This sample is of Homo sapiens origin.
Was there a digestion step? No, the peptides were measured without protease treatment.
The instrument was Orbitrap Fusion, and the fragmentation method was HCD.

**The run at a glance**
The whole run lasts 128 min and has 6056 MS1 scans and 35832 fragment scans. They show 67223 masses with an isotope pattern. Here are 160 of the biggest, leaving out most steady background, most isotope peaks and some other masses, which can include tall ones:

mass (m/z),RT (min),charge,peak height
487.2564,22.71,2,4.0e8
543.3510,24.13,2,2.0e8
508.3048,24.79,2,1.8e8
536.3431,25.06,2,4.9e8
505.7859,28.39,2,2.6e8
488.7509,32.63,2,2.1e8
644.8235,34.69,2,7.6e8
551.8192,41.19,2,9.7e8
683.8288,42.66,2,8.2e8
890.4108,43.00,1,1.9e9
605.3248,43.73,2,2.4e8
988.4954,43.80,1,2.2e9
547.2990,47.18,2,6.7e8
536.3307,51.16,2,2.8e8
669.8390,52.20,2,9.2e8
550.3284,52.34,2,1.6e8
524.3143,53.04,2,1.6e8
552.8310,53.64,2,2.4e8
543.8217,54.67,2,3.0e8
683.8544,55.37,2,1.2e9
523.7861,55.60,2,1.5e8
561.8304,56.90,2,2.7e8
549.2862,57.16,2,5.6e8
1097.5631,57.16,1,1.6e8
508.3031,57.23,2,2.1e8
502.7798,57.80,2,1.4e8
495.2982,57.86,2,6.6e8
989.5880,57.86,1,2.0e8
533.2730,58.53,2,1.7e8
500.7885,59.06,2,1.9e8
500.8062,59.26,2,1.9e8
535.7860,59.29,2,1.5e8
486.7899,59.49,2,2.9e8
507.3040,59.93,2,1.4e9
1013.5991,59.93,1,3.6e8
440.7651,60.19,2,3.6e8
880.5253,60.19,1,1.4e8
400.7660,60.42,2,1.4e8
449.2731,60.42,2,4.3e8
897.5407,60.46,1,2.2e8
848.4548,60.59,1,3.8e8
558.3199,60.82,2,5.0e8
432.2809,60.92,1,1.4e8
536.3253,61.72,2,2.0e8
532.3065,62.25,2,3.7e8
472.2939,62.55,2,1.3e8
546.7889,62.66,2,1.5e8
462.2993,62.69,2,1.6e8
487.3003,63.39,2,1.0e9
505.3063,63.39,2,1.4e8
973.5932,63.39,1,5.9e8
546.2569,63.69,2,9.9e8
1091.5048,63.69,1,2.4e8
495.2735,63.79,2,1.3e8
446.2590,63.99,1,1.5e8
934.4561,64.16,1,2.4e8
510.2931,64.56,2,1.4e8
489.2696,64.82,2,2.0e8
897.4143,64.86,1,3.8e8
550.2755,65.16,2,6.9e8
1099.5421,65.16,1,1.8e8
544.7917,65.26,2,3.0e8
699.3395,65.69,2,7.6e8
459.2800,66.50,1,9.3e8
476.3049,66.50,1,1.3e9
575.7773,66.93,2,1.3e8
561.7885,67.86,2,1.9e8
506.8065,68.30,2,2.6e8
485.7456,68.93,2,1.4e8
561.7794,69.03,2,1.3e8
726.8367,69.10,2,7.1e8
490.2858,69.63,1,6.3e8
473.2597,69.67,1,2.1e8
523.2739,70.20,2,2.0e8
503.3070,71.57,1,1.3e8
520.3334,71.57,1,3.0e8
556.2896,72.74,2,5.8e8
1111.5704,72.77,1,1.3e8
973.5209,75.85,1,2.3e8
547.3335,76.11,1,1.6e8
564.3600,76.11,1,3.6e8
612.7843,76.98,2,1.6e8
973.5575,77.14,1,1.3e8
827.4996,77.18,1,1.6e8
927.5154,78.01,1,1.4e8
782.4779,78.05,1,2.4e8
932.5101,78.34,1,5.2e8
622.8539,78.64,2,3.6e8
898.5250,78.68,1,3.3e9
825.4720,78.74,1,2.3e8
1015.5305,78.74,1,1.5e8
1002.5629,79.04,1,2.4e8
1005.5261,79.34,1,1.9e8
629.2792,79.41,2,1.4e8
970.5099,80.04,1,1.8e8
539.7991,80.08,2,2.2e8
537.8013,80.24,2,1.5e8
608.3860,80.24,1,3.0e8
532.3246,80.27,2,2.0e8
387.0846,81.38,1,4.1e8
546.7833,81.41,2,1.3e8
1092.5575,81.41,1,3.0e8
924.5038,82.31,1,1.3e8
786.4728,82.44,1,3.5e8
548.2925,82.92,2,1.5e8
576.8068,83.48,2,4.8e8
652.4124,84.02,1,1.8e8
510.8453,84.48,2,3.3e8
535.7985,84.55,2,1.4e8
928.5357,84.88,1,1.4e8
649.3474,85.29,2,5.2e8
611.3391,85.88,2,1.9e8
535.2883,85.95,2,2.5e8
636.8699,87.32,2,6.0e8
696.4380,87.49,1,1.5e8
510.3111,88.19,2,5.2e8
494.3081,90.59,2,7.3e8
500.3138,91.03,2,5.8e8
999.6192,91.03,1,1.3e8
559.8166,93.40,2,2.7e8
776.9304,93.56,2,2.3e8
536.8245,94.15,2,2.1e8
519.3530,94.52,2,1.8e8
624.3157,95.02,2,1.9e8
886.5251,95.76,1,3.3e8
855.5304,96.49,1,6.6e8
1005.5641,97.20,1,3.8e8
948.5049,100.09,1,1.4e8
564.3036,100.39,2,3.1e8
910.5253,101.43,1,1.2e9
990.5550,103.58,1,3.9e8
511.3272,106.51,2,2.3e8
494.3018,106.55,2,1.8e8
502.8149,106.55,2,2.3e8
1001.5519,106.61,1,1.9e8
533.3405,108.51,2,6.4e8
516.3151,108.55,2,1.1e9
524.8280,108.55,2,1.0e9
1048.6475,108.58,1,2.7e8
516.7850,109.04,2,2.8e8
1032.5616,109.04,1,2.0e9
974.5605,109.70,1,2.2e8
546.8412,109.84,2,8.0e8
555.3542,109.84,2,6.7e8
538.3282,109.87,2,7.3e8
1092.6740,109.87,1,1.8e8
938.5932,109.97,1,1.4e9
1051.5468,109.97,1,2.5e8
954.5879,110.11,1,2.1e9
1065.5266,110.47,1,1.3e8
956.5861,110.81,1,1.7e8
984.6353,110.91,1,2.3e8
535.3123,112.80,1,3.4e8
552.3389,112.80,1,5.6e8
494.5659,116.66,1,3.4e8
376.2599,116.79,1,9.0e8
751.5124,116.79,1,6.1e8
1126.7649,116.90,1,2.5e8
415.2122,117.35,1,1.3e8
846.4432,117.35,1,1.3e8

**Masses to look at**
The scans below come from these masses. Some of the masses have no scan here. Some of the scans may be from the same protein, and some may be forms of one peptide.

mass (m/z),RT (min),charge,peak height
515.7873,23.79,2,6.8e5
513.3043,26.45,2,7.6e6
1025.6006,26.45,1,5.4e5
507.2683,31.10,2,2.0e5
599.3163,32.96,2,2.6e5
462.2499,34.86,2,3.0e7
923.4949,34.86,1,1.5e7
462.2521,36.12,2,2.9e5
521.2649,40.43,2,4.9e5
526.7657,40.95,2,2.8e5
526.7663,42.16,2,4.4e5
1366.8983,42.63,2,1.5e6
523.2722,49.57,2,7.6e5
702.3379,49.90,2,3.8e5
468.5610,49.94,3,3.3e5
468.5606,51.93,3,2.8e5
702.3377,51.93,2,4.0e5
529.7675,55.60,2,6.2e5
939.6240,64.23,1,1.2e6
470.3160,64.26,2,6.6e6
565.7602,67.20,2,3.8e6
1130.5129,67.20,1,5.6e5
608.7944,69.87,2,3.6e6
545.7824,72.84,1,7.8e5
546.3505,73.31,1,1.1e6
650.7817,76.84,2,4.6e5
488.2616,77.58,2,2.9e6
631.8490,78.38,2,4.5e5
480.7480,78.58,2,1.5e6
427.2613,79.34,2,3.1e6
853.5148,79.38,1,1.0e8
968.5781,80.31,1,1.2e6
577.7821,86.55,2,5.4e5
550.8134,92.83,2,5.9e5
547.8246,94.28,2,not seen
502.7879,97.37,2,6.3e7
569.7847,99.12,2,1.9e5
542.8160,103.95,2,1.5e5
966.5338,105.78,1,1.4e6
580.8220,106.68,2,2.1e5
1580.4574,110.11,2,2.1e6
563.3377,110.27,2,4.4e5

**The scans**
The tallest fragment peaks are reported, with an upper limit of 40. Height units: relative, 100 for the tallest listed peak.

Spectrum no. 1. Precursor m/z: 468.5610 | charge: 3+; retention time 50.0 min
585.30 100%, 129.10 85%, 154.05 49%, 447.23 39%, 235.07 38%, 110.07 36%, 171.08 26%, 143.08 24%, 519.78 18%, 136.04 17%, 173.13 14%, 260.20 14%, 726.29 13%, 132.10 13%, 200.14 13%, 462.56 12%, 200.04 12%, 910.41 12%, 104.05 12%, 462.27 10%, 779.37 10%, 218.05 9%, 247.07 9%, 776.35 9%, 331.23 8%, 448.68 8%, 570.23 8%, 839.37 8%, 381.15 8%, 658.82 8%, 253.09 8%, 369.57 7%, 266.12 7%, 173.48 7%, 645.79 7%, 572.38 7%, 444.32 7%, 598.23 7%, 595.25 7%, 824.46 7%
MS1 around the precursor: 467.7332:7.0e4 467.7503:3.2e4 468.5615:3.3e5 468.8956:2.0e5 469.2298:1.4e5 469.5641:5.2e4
Labelled peaks: 104.05 immonium M, 110.07 immonium H, 132.10 y1, 171.08 b2-CH4SO, 200.14 int. AK, 235.07 b2, 247.07 int. MD, 253.09 int. DH, 260.20 y2, 266.12 int. HQ, 331.23 y3, 381.15 int. DHQ, 444.32 y4, 447.23 p-CH4SO(3+), 462.27 y8(2+), 462.56 p-H2O(3+), 519.78 y9(2+), 572.38 y5, 585.30 y10(2+), 658.82 y11(2+), 824.46 y7
Peptide: SM[+15.9949]MDVDHQIAKL (0.99)
From: T-complex protein 1 subunit epsilon (CCT5, P48643)

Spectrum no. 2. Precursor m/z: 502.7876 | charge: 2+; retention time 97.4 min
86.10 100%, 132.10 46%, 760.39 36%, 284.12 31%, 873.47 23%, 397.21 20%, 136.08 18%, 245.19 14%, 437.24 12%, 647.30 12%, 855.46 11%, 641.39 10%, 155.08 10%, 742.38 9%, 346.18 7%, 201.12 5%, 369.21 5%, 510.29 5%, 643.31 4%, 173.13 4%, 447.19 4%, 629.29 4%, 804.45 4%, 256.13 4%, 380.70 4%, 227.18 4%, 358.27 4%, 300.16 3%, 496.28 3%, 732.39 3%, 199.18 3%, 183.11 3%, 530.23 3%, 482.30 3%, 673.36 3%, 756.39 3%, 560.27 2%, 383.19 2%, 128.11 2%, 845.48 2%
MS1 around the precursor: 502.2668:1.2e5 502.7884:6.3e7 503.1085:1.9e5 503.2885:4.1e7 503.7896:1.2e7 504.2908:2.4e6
Labelled peaks: 86.10 immonium L/I, 132.10 y1, 136.08 immonium Y, 155.08 int. PG, 173.13 a2, 183.11 b2-H2O, 201.12 b2, 227.18 y2-H2O, 245.19 y2, 284.12 int. PGE, 300.16 int. GEL, 346.18 b3-H2O, 358.27 y3, 397.21 int. PGEL, 447.19 int. YPGE, 510.29 int. PGELL, 629.29 b6-H2O, 641.39 y6, 647.30 b6, 732.39 a7, 742.38 b7-H2O, 760.39 b7, 804.45 y7, 845.48 a8, 855.46 b8-H2O, 873.47 b8
Peptide: VTYPGELLL (0.99)
From: Costars family protein ABRACL (ABRACL, Q9P1F3)

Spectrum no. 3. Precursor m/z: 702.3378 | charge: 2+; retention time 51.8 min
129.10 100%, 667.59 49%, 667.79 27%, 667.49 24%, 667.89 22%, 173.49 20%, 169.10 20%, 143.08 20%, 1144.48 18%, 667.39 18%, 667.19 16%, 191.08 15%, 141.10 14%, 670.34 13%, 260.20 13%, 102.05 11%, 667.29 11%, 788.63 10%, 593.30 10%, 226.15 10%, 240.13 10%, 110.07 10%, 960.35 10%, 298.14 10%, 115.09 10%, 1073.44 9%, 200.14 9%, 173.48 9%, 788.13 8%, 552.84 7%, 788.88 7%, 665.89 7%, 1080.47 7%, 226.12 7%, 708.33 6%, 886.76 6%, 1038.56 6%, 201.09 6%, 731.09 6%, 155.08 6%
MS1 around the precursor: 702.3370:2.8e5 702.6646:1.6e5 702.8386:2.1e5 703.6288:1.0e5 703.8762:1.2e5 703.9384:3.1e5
Labelled peaks: 110.07 immonium H, 191.08 a2, 260.20 y2, 593.30 y10(2+), 670.34 p-CH4SO(2+), 960.35 b8, 1038.56 y9, 1073.44 b9, 1080.47 b10-CH4SO, 1144.48 b10
Peptide: SMM[+15.9949]DVDHQIAKL (0.90)
From: T-complex protein 1 subunit epsilon (CCT5, P48643)

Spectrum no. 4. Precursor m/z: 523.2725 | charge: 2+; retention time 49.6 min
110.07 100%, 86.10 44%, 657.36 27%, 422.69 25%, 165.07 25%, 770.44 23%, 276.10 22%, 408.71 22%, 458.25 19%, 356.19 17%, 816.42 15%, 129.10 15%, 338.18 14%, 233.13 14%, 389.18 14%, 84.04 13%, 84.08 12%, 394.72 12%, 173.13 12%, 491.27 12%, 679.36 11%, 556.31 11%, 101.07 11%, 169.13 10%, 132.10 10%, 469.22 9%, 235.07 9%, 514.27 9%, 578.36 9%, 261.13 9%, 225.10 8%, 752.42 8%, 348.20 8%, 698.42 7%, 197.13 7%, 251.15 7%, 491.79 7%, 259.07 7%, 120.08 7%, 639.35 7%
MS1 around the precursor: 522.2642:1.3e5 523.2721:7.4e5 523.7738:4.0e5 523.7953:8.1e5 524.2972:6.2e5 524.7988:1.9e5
Labelled peaks: 84.04 immonium Q-NH3, 86.10 immonium L/I, 101.07 immonium Q, 110.07 immonium H, 132.10 y1, 225.10 int. HS, 251.15 int. LH, 259.07 b2-NH3, 276.10 b2, 338.18 y3-H2O, 356.19 y3, 389.18 b3, 491.27 p-CH4SO(2+), 514.27 p-H2O(2+), 556.31 y5, 639.35 y6-H2O, 657.36 y6, 770.44 y7
Peptide: M[+15.9949]QITSLHSL (0.99)
From: GMP synthase [glutamine-hydrolyzing] (GMPS, P49915)
Apparently also in the isolation window: M[+15.9949]LAHPLHVI, charge 2, m/z 523.80; its peaks: 261.13 b2, 469.22 b4, 578.36 y5, 679.36 b6, 816.42 b7

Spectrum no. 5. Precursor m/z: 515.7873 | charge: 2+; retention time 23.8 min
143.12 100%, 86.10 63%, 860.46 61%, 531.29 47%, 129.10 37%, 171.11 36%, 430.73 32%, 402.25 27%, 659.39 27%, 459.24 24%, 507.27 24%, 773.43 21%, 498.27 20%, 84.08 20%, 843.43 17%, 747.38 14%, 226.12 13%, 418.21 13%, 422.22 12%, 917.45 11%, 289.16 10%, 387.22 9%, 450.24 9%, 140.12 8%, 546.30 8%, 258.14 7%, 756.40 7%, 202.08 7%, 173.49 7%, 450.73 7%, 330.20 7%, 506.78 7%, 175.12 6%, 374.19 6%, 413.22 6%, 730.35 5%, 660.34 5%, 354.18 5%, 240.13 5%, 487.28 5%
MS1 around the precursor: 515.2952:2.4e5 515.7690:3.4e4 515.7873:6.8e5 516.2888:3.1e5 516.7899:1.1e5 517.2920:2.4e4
Labelled peaks: 84.08 immonium K-NH3, 86.10 immonium L/I, 143.12 a2, 171.11 b2, 202.08 int. SN, 240.13 b3-H2O, 258.14 b3, 330.20 y5(2+), 354.18 b4-H2O, 387.22 y6(2+), 402.25 y3, 422.22 y7-NH3(2+), 430.73 y7(2+), 450.24 b8(2+), 487.28 y8(2+), 506.78 p-H2O(2+), 507.27 p-NH3(2+), 531.29 y4, 659.39 y5, 756.40 y6-NH3, 773.43 y6, 843.43 y7-NH3, 860.46 y7
Peptide: GLSNKENRL (0.99)
From: Neuropeptide Y receptor type 5 (NPY5R, Q15761)

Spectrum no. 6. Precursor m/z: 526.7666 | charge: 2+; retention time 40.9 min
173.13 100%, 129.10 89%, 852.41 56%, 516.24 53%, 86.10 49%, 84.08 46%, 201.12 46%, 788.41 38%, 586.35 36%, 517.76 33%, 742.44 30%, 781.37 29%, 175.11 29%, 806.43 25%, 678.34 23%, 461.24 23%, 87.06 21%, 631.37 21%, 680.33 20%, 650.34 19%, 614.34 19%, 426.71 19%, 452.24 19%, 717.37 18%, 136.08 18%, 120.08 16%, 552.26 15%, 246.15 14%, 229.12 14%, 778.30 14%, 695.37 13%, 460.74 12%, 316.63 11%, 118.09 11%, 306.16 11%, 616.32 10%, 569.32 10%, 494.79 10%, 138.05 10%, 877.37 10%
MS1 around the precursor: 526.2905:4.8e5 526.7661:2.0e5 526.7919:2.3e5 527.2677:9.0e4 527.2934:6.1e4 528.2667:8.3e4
Labelled peaks: 86.10 immonium L/I, 173.13 a2, 201.12 b2, 306.16 y2, 426.71 y7(2+), 452.24 b8(2+), 517.76 p-H2O(2+), 552.26 y4, 616.32 y5-CH4SO, 680.33 y5, 717.37 y6-CH4SO, 781.37 y6, 788.41 y7-CH4SO, 852.41 y7
Peptide: SLATQM[+15.9949]VRM (0.99)
From: T-complex protein 1 subunit epsilon (CCT5, P48643)

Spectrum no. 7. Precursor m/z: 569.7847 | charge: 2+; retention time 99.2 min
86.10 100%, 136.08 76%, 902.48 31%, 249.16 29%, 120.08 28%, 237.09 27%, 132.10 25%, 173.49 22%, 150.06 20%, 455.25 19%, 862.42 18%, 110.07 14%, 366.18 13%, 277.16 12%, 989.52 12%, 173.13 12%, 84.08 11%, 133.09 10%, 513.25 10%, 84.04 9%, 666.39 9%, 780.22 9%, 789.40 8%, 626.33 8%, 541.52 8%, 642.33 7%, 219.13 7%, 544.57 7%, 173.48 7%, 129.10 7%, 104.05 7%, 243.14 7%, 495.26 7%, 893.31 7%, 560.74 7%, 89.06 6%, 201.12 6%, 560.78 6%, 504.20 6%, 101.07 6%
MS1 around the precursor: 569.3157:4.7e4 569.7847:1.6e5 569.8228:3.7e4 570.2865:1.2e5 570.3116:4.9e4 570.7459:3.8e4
Labelled peaks: 86.10 immonium L/I, 104.05 immonium M, 110.07 immonium H, 120.08 immonium F, 136.08 immonium Y, 150.06 y1, 173.13 int. LS-CO, 201.12 int. LS, 237.09 y2, 249.16 a2, 277.16 b2, 366.18 int. LDH, 495.26 b8(2+), 513.25 int. LDHF, 560.78 p-H2O(2+), 642.33 b5, 789.40 b6, 862.42 y7, 902.48 b7, 989.52 b8
Peptide: YLLDHFLSM (0.98)
From: Kinesin-like protein KIF21A (KIF21A, Q7Z4S6)

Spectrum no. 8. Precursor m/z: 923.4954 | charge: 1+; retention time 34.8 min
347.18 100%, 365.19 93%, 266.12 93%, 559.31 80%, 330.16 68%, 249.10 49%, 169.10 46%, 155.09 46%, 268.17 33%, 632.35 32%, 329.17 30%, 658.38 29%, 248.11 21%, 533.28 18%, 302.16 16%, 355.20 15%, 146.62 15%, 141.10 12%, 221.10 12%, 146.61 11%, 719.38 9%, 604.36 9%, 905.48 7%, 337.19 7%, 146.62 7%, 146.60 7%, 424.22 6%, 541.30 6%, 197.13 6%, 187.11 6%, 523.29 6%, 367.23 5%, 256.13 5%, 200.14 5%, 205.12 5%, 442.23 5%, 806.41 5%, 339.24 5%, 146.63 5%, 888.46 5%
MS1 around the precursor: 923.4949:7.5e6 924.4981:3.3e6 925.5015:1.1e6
Labelled peaks: 141.10 int. PA-CO, 169.10 int. PA, 187.11 y2-H2O, 197.13 int. VP, 205.12 y2, 266.12 b2, 268.17 int. VPA, 355.20 int. PAVS, 365.19 b3, 367.23 int. VPAV, 442.23 int. PAVSS, 533.28 b5, 541.30 y6-H2O, 559.31 y6, 604.36 a6, 632.35 b6, 658.38 y7, 719.38 b7, 806.41 b8, 905.48 p-H2O
Peptide: HQVPAVSSV (0.99)
From: Bromodomain-containing protein 2 (BRD2, P25440)

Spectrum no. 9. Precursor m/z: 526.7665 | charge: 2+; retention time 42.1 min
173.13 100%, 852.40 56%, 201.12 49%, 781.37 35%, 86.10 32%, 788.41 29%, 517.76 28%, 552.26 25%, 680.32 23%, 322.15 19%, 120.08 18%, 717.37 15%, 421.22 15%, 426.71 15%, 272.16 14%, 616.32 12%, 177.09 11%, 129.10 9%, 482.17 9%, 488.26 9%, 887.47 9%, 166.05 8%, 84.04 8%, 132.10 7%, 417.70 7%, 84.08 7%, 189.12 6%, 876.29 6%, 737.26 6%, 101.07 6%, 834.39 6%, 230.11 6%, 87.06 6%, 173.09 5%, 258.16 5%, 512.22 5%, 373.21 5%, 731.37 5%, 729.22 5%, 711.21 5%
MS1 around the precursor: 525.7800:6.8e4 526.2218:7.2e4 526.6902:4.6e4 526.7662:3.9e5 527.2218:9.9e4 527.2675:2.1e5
Same precursor as scan 6. A modification may sit on another residue here, which would move the fragments between the two sites. Shared peaks include scan 6's b2, y4, y5, y6, y7 and y7(2+).
Labelled peaks: 84.04 immonium Q-NH3, 86.10 immonium L/I, 101.07 immonium Q, 166.05 y1, 173.09 int. AT, 173.13 a2, 201.12 b2, 230.11 int. TQ, 258.16 y2-CH4SO, 272.16 b3, 322.15 y2, 373.21 b4, 417.70 y7-H2O(2+), 421.22 y3, 426.71 y7(2+), 488.26 y4-CH4SO, 517.76 p-H2O(2+), 552.26 y4, 616.32 y5-CH4SO, 680.32 y5, 717.37 y6-CH4SO, 731.37 b7, 781.37 y6, 788.41 y7-CH4SO, 834.39 y7-H2O, 852.40 y7, 887.47 b8
Peptide: SLATQMVRM[+15.9949] (0.99)
From: T-complex protein 1 subunit epsilon (CCT5, P48643)

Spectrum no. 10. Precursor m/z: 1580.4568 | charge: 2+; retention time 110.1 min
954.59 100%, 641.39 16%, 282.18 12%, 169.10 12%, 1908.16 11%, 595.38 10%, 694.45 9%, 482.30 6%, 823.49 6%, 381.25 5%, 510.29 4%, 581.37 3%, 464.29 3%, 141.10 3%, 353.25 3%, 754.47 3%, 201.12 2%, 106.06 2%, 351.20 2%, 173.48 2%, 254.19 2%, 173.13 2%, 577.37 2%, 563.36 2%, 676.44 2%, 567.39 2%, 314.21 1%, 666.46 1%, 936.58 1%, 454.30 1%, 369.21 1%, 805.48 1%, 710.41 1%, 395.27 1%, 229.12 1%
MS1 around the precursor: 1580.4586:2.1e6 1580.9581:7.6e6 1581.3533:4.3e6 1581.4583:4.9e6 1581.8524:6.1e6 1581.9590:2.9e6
Labelled peaks: none
Peptide: no confident match

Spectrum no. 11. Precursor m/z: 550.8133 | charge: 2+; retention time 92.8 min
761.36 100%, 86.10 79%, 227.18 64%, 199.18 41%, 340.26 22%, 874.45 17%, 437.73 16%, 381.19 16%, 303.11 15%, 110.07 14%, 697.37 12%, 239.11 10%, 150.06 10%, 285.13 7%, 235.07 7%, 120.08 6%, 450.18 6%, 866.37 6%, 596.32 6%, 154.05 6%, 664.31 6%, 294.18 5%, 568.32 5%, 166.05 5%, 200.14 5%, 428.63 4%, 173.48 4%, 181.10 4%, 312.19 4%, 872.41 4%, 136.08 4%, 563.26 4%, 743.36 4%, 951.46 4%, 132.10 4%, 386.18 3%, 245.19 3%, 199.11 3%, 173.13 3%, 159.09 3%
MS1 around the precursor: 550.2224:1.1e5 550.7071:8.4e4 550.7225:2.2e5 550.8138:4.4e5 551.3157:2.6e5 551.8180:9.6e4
Labelled peaks: 86.10 immonium L/I, 110.07 immonium H, 120.08 immonium F, 166.05 y1, 181.10 int. PT-H2O, 199.11 int. PT, 199.18 a2, 227.18 b2, 239.11 y2-CH4SO, 285.13 int. FH, 294.18 int. IPT-H2O, 303.11 y2, 312.19 int. IPT, 340.26 b3, 381.19 y6(2+), 386.18 y3-CH4SO, 437.73 y7(2+), 450.18 y3, 563.26 y4, 596.32 int. PTLFH, 664.31 y5, 697.37 y6-CH4SO, 743.36 y6-H2O, 761.36 y6, 874.45 y7
Peptide: LLIPTLFHM[+15.9949] (0.99)
From: Proteasome adapter and scaffold protein ECM29 (ECPAS, Q5VYK3)

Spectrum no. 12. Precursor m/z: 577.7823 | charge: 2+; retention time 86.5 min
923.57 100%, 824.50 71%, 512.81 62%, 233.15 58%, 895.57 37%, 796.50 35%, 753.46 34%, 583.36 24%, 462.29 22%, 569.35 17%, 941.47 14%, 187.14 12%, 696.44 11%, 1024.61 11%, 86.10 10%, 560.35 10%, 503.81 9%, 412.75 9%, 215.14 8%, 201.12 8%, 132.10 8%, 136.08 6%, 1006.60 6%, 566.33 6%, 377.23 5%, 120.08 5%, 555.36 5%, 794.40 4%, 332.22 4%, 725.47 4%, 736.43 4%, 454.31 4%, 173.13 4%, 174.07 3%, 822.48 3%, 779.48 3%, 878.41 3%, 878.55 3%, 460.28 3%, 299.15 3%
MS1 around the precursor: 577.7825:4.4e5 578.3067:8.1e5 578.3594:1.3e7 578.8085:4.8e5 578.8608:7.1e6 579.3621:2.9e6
Labelled peaks: 86.10 immonium L/I, 120.08 immonium F, 136.08 immonium Y, 878.41 y7
Peptide: YLLDHFLSM[+15.9949] (0.60)
From: Kinesin-like protein KIF21A (KIF21A, Q7Z4S6), if the peptide is right
Apparently also in the isolation window: RLLAEIGAVTL, charge 2, m/z 578.36; its peaks: 132.10 y1, 233.15 y2, 332.22 y3, 454.31 b4, 460.28 y5, 583.36 b5, 696.44 b6, 753.46 b7, 824.50 b8, 923.57 b9, 1024.61 b10

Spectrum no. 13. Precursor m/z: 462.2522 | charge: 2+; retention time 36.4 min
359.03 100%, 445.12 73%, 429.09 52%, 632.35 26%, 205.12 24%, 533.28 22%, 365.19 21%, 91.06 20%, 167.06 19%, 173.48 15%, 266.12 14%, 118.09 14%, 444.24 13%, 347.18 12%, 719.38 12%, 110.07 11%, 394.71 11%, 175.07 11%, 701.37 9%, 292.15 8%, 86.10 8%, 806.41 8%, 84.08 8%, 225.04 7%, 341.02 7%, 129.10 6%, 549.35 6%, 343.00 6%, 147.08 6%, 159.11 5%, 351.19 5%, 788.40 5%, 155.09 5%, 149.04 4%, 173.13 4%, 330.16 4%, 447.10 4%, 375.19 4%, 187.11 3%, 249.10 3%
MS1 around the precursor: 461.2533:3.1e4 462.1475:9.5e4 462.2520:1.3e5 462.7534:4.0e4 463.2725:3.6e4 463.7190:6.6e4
Same neutral mass as scan 8, at another charge, but 2 min later. The peaks in common include that scan's b2, b3, b5, b6, b7, b8 and y2.
Labelled peaks: 110.07 immonium H, 118.09 y1, 187.11 y2-H2O, 205.12 y2, 249.10 b2-NH3, 266.12 b2, 292.15 y3, 347.18 b3-H2O, 351.19 b7-H2O(2+), 365.19 b3, 394.71 b8-H2O(2+), 533.28 b5, 632.35 b6, 701.37 b7-H2O, 719.38 b7, 788.40 b8-H2O, 806.41 b8
Peptide: HQVPAVSSV (0.99)
From: Bromodomain-containing protein 2 (BRD2, P25440)

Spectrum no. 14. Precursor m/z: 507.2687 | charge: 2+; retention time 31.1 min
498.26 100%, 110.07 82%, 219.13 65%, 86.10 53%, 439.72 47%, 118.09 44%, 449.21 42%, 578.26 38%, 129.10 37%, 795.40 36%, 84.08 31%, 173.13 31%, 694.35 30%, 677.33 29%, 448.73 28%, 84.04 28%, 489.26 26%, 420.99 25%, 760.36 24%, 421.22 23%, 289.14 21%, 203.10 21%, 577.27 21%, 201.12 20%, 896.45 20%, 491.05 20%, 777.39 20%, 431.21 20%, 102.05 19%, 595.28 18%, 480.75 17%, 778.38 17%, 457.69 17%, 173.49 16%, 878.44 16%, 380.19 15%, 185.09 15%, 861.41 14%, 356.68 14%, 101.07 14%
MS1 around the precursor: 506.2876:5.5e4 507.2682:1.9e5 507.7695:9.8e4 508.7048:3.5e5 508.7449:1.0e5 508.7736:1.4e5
Labelled peaks: 84.04 immonium E-H2O, 101.07 a1, 102.05 immonium E, 110.07 immonium H, 118.09 y1, 185.09 int. TT-H2O, 201.12 y2-H2O, 203.10 int. TT, 219.13 y2, 289.14 b5-H2O(2+), 439.72 b8-H2O(2+), 448.73 b8(2+), 449.21 b4-NH3, 498.26 p-H2O(2+), 577.27 b5-H2O, 578.26 b5-NH3, 595.28 b5, 677.33 b6-NH3, 694.35 b6, 777.39 b7-H2O, 778.38 b7-NH3, 795.40 b7, 878.44 b8-H2O, 896.45 b8
Peptide: QTVHEVTTV (0.85)
From: FIGNL1-interacting regulator of recombination and mitosis (FIRRM, Q9NSG2)

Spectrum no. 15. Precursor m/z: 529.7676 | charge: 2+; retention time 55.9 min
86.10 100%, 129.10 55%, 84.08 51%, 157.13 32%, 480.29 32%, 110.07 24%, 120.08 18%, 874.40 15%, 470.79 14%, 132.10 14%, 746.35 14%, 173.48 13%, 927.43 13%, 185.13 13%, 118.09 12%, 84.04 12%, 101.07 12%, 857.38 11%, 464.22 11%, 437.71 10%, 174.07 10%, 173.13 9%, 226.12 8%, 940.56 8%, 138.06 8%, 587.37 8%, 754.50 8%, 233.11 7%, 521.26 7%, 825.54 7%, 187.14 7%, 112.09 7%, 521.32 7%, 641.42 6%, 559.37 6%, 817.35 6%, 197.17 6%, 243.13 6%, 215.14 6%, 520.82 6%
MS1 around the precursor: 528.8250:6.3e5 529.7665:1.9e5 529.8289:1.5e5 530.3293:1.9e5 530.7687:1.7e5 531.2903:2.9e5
Labelled peaks: 84.04 immonium E-H2O, 86.10 immonium L/I, 101.07 immonium Q, 110.07 immonium H, 120.08 immonium F, 132.10 y1, 157.13 a2, 185.13 b2, 243.13 y2-H2O, 437.71 y7(2+), 464.22 b8(2+), 521.26 p-NH3(2+), 746.35 y6, 857.38 y7-NH3, 874.40 y7, 927.43 b8
Peptide: ALQSNHFEL (0.90)
From: Agrin (AGRN, O00468)

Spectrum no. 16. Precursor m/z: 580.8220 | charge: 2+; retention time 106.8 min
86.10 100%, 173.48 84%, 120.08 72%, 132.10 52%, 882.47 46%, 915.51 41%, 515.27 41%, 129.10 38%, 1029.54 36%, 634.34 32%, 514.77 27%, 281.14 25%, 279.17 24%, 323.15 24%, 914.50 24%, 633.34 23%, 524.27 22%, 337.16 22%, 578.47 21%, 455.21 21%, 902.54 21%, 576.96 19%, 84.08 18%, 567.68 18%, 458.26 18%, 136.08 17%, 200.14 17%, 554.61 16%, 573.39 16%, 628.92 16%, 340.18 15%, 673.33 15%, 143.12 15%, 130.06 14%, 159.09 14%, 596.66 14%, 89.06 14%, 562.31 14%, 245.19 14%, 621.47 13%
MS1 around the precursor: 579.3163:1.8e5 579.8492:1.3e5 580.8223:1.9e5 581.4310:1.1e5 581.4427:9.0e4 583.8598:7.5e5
Labelled peaks: 84.08 immonium K-NH3, 86.10 immonium L/I, 120.08 immonium F, 132.10 y1, 159.09 immonium W, 279.17 y2, 340.18 b6-NH3(2+), 455.21 int. PELD, 515.27 b8(2+), 882.47 b7, 1029.54 b8
Peptide: KLPELDWFL (0.35)
From: Dynein axonemal assembly factor 9 (DNAAF9, Q5TEA3), if the peptide is right

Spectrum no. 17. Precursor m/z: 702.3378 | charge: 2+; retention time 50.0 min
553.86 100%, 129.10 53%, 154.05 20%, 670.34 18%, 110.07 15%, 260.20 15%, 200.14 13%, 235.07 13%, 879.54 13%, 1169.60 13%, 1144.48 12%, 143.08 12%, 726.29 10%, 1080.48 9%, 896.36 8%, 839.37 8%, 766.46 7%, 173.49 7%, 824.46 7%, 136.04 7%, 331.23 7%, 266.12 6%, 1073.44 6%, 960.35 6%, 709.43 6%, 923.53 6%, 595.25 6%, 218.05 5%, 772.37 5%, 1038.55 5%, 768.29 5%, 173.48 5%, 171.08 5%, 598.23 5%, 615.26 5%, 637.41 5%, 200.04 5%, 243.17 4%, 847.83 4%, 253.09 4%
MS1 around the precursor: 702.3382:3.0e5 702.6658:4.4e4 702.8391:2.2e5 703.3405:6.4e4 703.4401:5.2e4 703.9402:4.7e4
The same precursor as scan 3, but 2 min earlier. A modification may sit on another residue here, which would move the fragments between the two sites. Shared peaks include that scan's b8, b9, b10, y2 and y9.
Labelled peaks: 110.07 immonium H, 171.08 b2-CH4SO, 235.07 b2, 243.17 y2-NH3, 260.20 y2, 331.23 y3, 670.34 p-CH4SO(2+), 709.43 y6, 768.29 b7-CH4SO, 824.46 y7, 896.36 b8-CH4SO, 923.53 y8, 960.35 b8, 1038.55 y9, 1073.44 b9, 1080.48 b10-CH4SO, 1144.48 b10, 1169.60 y10
Peptide: SM[+15.9949]MDVDHQIAKL (0.99)
From: T-complex protein 1 subunit epsilon (CCT5, P48643)

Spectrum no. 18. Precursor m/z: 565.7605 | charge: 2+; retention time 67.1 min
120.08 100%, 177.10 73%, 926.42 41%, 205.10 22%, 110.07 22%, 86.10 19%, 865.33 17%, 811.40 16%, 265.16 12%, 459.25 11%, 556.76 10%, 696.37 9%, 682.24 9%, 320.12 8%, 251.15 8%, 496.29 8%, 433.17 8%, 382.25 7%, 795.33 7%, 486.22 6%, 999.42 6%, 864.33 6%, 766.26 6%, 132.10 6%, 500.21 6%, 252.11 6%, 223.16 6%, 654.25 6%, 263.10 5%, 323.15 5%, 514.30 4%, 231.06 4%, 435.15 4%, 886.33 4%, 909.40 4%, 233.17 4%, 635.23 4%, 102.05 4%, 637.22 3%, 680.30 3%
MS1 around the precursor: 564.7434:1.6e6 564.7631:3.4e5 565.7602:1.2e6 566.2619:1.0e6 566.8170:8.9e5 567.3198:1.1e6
Labelled peaks: 86.10 immonium L/I, 102.05 immonium E, 110.07 immonium H, 120.08 immonium F, 132.10 y1, 177.10 a2, 205.10 b2, 223.16 int. HL-CO, 231.06 int. DD, 251.15 int. HL, 252.11 int. NH, 263.10 int. FD, 320.12 b3, 323.15 int. ANH, 382.25 y3, 435.15 b4, 496.29 y4, 500.21 b9(2+), 556.76 p-H2O(2+), 635.23 b6, 696.37 y6, 811.40 y7, 886.33 b8, 909.40 y8-NH3, 926.42 y8, 999.42 b9
Peptide: GFDDEANHLL (0.99)
From: T-complex protein 1 subunit epsilon (CCT5, P48643)

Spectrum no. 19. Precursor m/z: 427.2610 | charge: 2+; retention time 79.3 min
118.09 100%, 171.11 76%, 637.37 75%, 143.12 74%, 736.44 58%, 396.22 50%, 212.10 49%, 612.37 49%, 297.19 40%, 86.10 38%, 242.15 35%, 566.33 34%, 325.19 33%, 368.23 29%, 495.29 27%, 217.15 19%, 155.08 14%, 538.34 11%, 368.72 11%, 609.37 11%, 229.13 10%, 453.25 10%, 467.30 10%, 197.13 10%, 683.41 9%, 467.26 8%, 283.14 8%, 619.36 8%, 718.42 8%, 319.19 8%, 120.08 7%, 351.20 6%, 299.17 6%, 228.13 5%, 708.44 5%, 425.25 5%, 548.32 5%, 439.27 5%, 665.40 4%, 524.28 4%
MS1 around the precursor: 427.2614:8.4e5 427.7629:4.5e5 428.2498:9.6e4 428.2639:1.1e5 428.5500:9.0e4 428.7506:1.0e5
Labelled peaks: 86.10 immonium L/I, 118.09 y1, 143.12 a2, 155.08 int. PG, 171.11 b2, 212.10 int. PGG, 217.15 y2, 228.13 int. GGL, 242.15 b3, 283.14 int. APGG, 299.17 int. GGLA, 325.19 int. PGGL, 368.23 a5, 396.22 b5, 425.25 a6, 453.25 b6, 495.29 int. PGGLAV, 538.34 a7, 548.32 b7-H2O, 566.33 b7, 609.37 a8, 612.37 y7, 619.36 b8-H2O, 637.37 b8, 683.41 y8, 708.44 a9, 718.42 b9-H2O, 736.44 b9
Peptide: GLAPGGLAVV (0.99)
From: Protein Wiz (WIZ, O95785)

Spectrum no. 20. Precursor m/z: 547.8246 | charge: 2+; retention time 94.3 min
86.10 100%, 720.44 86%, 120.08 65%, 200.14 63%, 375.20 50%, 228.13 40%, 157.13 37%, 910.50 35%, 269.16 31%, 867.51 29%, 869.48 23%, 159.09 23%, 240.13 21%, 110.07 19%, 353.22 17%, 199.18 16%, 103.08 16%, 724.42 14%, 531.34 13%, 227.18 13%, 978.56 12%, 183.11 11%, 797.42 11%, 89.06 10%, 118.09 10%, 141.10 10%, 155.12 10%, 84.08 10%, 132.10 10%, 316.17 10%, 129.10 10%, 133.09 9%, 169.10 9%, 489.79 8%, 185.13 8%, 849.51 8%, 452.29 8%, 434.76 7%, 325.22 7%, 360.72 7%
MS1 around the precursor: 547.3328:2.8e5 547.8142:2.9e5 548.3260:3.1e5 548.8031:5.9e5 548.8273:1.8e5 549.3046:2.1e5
Labelled peaks: 86.10 immonium L/I, 110.07 immonium H, 120.08 immonium F, 132.10 y1, 141.10 int. PA-CO, 157.13 int. AL-CO, 169.10 int. PA, 185.13 int. AL, 200.14 a2, 228.13 b2, 240.13 int. PAA, 269.16 y2, 316.17 int. FPA, 353.22 int. PAAL, 360.72 y7(2+), 375.20 b3, 452.29 int. PAALV, 720.44 y7, 867.51 y8
Peptide: NLFPAALVHL (0.90)
From: Tether containing UBX domain for GLUT4 (ASPSCR1, Q9BZE9)

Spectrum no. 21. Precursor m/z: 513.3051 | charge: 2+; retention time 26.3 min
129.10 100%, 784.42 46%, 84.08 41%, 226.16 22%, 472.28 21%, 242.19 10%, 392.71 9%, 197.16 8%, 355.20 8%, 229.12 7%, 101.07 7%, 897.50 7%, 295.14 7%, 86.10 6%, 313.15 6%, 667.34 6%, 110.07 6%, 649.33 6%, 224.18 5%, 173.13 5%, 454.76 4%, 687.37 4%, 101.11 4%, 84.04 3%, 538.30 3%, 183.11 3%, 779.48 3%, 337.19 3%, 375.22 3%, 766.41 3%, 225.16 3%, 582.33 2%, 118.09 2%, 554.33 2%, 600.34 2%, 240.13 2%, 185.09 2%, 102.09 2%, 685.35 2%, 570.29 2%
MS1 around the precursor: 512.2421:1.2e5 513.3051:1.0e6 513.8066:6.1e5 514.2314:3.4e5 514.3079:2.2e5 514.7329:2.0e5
Labelled peaks: 84.04 immonium E-H2O, 84.08 immonium K-NH3, 86.10 immonium L/I, 101.07 immonium Q, 101.11 a1, 118.09 y1, 224.18 b2-H2O, 225.16 b2-NH3, 229.12 y2-H2O, 242.19 b2, 295.14 int. PSQ-H2O, 313.15 int. PSQ, 337.19 int. PKE-H2O, 355.20 int. PKE, 375.22 y3, 392.71 y7(2+), 454.76 b8(2+), 472.28 y4, 538.30 int. PSQPK, 554.33 b5, 582.33 y5-H2O, 600.34 y5, 667.34 int. PSQPKE, 687.37 y6, 766.41 y7-H2O, 779.48 b7, 784.42 y7, 897.50 y8
Peptide: KLPSQPKEV (0.99)
From: FIGNL1-interacting regulator of recombination and mitosis (FIRRM, Q9NSG2)

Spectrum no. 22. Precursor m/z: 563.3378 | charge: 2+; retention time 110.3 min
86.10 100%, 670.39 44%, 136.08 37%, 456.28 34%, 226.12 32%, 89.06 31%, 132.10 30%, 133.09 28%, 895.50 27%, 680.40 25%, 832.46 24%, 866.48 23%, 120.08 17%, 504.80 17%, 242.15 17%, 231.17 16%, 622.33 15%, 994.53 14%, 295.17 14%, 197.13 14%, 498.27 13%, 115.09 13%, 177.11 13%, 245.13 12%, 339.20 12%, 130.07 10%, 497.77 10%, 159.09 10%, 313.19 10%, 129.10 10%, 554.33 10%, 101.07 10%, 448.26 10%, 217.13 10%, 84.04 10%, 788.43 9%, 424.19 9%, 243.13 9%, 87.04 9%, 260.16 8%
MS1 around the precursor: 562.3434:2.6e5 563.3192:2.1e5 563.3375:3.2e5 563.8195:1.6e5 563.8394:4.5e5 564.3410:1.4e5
Labelled peaks: 84.04 immonium Q-NH3, 86.10 immonium L/I, 101.07 a1, 120.08 immonium F, 231.17 y2, 242.15 b2, 313.19 b3, 339.20 int. LPQ, 456.28 y4, 554.33 p-H2O(2+), 670.39 b6, 895.50 b8
Peptide: QLAPFLPQLV (0.70)
From: Proteasome adapter and scaffold protein ECM29 (ECPAS, Q5VYK3), if the peptide is right

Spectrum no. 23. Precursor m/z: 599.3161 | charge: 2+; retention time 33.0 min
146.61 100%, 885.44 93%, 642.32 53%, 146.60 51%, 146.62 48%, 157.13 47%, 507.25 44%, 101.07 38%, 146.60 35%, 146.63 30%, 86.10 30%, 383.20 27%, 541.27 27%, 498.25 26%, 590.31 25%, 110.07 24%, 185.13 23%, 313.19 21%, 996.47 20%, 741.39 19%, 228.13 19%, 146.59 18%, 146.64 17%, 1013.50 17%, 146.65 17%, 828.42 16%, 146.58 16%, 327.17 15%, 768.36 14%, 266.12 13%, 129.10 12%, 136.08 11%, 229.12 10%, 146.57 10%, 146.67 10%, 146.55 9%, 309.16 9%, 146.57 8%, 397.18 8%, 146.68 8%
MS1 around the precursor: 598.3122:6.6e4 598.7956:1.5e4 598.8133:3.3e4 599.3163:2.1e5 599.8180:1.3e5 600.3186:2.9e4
Labelled peaks: 86.10 immonium L/I, 101.07 immonium Q, 110.07 immonium H, 157.13 a2, 185.13 b2, 228.13 y2-H2O, 229.12 y2-NH3, 266.12 int. HQ, 313.19 b3, 383.20 y3, 397.18 int. TSAH, 498.25 y10-H2O(2+), 507.25 y10(2+), 541.27 y5, 590.31 p-H2O(2+), 642.32 y6, 741.39 y7, 828.42 y8, 885.44 y9, 996.47 y10-NH3, 1013.50 y10
Peptide: ALQGSVTSAHQV (0.99)
From: Bromodomain-containing protein 2 (BRD2, P25440)

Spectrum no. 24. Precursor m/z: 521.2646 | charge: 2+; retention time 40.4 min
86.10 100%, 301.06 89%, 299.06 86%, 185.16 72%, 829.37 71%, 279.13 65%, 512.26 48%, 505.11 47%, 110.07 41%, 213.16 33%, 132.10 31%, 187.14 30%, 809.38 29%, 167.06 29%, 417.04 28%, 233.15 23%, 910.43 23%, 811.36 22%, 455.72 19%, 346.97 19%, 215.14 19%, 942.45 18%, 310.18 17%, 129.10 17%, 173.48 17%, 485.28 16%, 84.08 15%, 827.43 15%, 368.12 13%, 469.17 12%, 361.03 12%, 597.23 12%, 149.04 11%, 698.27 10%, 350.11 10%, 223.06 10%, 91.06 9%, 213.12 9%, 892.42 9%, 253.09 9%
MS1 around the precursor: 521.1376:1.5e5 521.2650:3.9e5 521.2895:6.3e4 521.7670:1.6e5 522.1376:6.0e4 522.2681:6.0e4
Labelled peaks: 86.10 immonium L/I, 110.07 immonium H, 132.10 y1, 185.16 a2, 213.16 b2, 215.14 y2-H2O, 233.15 y2, 253.09 int. DH, 310.18 b3-H2O, 368.12 int. DDH, 455.72 b8(2+), 469.17 int. DDHT, 512.26 p-H2O(2+), 809.38 b7, 811.36 y7-H2O, 829.37 y7, 892.42 b8-H2O, 910.43 b8, 942.45 y8
Peptide: VLDDHTQTL (0.98)
From: Tether containing UBX domain for GLUT4 (ASPSCR1, Q9BZE9)

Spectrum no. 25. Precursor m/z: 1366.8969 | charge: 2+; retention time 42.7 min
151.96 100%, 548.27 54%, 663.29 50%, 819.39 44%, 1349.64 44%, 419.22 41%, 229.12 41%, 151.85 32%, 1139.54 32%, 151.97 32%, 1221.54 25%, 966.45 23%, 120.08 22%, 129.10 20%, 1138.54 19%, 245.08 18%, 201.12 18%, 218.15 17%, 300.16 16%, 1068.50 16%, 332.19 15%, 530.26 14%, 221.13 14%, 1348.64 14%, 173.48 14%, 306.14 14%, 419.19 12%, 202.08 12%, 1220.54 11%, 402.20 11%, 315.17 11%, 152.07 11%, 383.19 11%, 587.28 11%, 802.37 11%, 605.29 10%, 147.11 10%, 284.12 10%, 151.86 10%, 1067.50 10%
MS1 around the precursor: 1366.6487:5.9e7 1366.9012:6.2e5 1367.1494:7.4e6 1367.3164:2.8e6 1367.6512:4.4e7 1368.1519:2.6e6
Labelled peaks: none
Peptide: no reliable match

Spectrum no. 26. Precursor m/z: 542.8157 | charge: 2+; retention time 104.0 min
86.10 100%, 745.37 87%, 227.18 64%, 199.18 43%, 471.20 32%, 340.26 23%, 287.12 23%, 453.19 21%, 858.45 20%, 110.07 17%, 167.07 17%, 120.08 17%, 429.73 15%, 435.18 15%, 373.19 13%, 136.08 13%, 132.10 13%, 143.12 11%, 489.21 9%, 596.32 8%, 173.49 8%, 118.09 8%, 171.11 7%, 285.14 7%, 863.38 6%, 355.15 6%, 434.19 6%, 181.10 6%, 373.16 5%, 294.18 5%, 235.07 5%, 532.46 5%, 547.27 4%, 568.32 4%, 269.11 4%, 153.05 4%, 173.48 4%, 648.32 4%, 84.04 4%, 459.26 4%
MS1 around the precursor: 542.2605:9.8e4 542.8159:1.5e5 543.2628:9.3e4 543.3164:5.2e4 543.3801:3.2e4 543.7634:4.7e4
Against scan 11, this peptide measures about 16.00 Da lighter. Shared peaks include scan 11's b2 and b3. Shifted by that mass: scan 11's y2 to 287.12, y3 to 434.19, y4 to 547.27, y5 to 648.32, y6 to 745.37.
Labelled peaks: 86.10 immonium L/I, 110.07 immonium H, 120.08 immonium F, 199.18 a2, 227.18 b2, 269.11 y2-H2O, 285.14 int. FH, 287.12 y2, 340.26 b3, 373.19 y6(2+), 429.73 y7(2+), 434.19 y3, 459.26 int. PTLF, 547.27 y4, 596.32 int. PTLFH, 648.32 y5, 745.37 y6, 858.45 y7
Peptide: LLIPTLFHM (0.99)
From: Proteasome adapter and scaffold protein ECM29 (ECPAS, Q5VYK3)

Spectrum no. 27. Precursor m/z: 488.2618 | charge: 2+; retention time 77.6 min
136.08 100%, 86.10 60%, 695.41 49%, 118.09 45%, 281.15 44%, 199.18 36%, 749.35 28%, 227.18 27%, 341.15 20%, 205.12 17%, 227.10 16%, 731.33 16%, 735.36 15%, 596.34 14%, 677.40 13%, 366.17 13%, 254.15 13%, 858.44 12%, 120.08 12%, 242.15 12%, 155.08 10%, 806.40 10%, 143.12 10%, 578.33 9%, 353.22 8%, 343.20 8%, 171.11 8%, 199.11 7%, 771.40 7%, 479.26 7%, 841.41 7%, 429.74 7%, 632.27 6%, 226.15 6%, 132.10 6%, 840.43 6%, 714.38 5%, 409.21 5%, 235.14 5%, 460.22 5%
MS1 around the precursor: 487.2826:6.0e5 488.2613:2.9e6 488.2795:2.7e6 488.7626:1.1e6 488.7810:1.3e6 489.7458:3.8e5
Labelled peaks: 86.10 immonium L/I, 118.09 y1, 120.08 immonium F, 199.11 int. PE-CO, 199.18 a2, 205.12 y2, 227.10 int. PE, 227.18 b2, 341.15 int. PEN, 409.21 y4, 479.26 p-H2O(2+), 632.27 int. PENFGS, 714.38 b6, 731.33 y7-H2O, 749.35 y7, 771.40 b7, 840.43 b8-H2O, 841.41 b8-NH3
Peptide: ILPENFGSV (0.99)
From: Neuropeptide Y receptor type 5 (NPY5R, Q15761)

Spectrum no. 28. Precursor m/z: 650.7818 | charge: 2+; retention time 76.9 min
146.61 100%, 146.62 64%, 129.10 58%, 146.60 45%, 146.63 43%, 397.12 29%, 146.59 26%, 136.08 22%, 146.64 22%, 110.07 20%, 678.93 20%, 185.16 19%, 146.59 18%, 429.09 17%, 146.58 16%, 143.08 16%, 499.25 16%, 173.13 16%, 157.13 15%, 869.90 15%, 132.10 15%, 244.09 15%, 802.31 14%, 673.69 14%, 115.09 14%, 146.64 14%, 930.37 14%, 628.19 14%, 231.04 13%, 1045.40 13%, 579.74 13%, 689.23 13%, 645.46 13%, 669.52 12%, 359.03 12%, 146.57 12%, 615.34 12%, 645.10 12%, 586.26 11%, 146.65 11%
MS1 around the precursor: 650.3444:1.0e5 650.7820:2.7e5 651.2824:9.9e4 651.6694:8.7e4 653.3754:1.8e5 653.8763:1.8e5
Labelled peaks: none
Peptide: none found

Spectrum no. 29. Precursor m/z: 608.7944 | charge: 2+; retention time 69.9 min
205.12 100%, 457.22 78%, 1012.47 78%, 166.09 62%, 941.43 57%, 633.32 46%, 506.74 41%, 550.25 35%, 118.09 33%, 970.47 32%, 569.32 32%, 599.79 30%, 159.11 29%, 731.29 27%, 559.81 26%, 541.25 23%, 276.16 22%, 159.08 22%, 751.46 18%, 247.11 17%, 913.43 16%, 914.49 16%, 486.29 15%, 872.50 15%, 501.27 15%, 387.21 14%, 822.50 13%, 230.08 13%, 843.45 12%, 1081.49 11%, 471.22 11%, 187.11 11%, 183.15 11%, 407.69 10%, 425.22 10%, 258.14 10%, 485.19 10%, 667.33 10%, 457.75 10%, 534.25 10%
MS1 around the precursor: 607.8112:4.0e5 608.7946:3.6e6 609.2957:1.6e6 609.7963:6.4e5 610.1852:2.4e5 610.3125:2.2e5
Labelled peaks: none
Peptide: none found

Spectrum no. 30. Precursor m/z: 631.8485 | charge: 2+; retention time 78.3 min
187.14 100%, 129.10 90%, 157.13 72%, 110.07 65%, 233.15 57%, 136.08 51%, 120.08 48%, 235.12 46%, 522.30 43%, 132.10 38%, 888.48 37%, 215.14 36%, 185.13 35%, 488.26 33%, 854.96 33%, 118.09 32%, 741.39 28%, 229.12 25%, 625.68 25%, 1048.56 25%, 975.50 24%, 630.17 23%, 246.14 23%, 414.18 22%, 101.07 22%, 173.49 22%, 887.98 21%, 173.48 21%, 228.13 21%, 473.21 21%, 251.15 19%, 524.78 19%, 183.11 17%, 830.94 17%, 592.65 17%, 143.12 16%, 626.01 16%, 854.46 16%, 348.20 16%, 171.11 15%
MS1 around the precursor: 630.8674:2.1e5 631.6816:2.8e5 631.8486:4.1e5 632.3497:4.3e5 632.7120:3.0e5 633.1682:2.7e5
Labelled peaks: 110.07 immonium H, 118.09 y1, 120.08 immonium F, 187.14 a2, 215.14 b2, 348.20 int. HLP, 414.18 int. FEH, 488.26 b8(2+), 522.30 y5, 524.78 y9(2+), 741.39 b6, 975.50 b8, 1048.56 y9
Peptide: TLFEHLPHIGV (0.90)
From: Growth factor receptor-bound protein 14 (GRB14, Q14449)

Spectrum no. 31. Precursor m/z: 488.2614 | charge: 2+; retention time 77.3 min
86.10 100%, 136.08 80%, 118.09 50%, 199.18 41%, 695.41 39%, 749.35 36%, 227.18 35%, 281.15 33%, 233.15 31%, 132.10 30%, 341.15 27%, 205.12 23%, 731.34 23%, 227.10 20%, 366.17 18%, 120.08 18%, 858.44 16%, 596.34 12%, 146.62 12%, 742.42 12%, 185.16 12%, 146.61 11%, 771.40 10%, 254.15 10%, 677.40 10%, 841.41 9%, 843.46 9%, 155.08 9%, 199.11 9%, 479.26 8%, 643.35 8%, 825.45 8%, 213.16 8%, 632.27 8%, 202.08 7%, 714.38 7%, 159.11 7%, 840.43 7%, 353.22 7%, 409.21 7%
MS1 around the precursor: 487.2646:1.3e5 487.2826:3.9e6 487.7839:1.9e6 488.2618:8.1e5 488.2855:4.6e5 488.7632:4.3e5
Same precursor as scan 27 and at about the same time. Shared peaks include scan 27's b2, b6, b7, y1, y2, y4 and y7.
Labelled peaks: 86.10 immonium L/I, 118.09 y1, 120.08 immonium F, 199.11 int. PE-CO, 199.18 a2, 205.12 y2, 227.10 int. PE, 227.18 b2, 341.15 int. PEN, 409.21 y4, 479.26 p-H2O(2+), 632.27 int. PENFGS, 714.38 b6, 731.34 y7-H2O, 749.35 y7, 771.40 b7, 840.43 b8-H2O, 841.41 b8-NH3, 858.44 b8
Peptide: ILPENFGSV (0.99)
From: Neuropeptide Y receptor type 5 (NPY5R, Q15761)

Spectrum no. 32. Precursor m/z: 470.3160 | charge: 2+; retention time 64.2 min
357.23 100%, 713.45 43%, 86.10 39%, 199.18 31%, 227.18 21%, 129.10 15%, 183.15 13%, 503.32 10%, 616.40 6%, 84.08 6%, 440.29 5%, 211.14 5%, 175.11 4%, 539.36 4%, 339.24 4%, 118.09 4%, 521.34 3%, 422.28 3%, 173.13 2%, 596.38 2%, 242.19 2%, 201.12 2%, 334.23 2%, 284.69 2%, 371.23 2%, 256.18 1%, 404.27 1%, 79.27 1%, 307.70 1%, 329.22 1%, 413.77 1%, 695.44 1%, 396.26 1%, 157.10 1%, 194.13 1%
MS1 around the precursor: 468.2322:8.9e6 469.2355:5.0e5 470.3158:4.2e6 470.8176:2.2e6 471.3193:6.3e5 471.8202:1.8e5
Labelled peaks: 84.08 immonium K-NH3, 86.10 immonium L/I, 118.09 y1, 157.10 y2-H2O, 173.13 int. TV-CO, 175.11 y2, 183.15 int. LP-CO, 199.18 a2, 201.12 int. TV, 211.14 int. LP, 227.18 b2, 242.19 int. IK, 329.22 int. KTV, 339.24 int. PIK, 357.23 y7(2+), 413.77 y8(2+), 440.29 int. PIKT, 503.32 y5, 539.36 int. PIKTV, 596.38 int. PIKTVG, 616.40 y6, 695.44 y7-H2O, 713.45 y7
Peptide: LLPIKTVGV (0.99)
From: GMP synthase [glutamine-hydrolyzing] (GMPS, P49915)

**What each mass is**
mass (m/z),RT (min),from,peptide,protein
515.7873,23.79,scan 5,GLSNKENRL,NPY5R
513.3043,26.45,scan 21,KLPSQPKEV,FIRRM
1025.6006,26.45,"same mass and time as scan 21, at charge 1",KLPSQPKEV,FIRRM
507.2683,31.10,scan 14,QTVHEVTTV,FIRRM
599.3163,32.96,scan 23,ALQGSVTSAHQV,BRD2
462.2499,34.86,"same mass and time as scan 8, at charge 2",HQVPAVSSV,BRD2
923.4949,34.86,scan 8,HQVPAVSSV,BRD2
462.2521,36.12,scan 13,HQVPAVSSV,BRD2
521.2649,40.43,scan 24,VLDDHTQTL,ASPSCR1
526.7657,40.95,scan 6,SLATQM[+15.9949]VRM,CCT5
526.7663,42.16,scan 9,SLATQMVRM[+15.9949],CCT5
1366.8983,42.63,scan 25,unlabelled,-
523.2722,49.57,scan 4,M[+15.9949]QITSLHSL,GMPS
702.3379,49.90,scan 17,SM[+15.9949]MDVDHQIAKL,CCT5
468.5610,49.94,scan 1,SM[+15.9949]MDVDHQIAKL,CCT5
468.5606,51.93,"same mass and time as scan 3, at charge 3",SMM[+15.9949]DVDHQIAKL,CCT5
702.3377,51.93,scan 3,SMM[+15.9949]DVDHQIAKL,CCT5
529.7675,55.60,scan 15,ALQSNHFEL,AGRN
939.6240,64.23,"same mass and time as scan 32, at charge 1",LLPIKTVGV,GMPS
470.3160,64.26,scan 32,LLPIKTVGV,GMPS
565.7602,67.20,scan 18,GFDDEANHLL,CCT5
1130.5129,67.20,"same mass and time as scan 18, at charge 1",GFDDEANHLL,CCT5
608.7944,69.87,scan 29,unlabelled,-
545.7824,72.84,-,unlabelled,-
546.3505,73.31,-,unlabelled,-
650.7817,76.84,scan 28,unlabelled,-
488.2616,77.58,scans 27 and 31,ILPENFGSV,NPY5R
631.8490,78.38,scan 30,TLFEHLPHIGV,GRB14
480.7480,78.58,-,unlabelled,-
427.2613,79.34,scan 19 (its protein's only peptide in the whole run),GLAPGGLAVV,WIZ (rests on one peptide)
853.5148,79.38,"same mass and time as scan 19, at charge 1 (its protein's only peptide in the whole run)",GLAPGGLAVV,WIZ (rests on one peptide)
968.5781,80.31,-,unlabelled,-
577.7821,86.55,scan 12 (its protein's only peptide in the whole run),YLLDHFLSM[+15.9949] (uncertain),"KIF21A, if the peptide is right (rests on one peptide)"
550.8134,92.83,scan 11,LLIPTLFHM[+15.9949],ECPAS
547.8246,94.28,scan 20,NLFPAALVHL,ASPSCR1
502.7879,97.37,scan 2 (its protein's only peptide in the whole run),VTYPGELLL,ABRACL (rests on one peptide)
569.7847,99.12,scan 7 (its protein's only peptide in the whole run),YLLDHFLSM,KIF21A (rests on one peptide)
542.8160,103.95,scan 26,LLIPTLFHM,ECPAS
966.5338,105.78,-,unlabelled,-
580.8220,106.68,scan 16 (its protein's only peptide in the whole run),KLPELDWFL (only a guess),"DNAAF9, if the peptide is right (rests on one peptide)"
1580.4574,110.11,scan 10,unlabelled,-
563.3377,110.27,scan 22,QLAPFLPQLV (uncertain),"ECPAS, if the peptide is right"

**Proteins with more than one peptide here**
- Scans 1, 3, 6, 9, 17 and 18: 3 peptides of T-complex protein 1 subunit epsilon (CCT5, P48643). These scans cover residues 79-90, 305-314 and 518-526 of its 541 residues.
- Scans 4 and 32: 2 peptides of GMP synthase [glutamine-hydrolyzing] (GMPS, P49915). These scans cover residues 499-507 and 511-519 of its 693 residues.
- Scans 5, 27 and 31: 2 peptides of Neuropeptide Y receptor type 5 (NPY5R, Q15761). These scans cover residues 241-249 and 311-319 of its 445 residues.
- Scans 8, 13 and 23: 2 peptides of Bromodomain-containing protein 2 (BRD2, P25440). These scans cover residues 204-221 of its 801 residues.
- Scans 14 and 21: 2 peptides of FIGNL1-interacting regulator of recombination and mitosis (FIRRM, Q9NSG2). These scans cover residues 352-360 and 546-554 of its 853 residues.
- Scans 20 and 24: 2 peptides of Tether containing UBX domain for GLUT4 (ASPSCR1, Q9BZE9). These scans cover residues 441-449 and 453-462 of its 553 residues.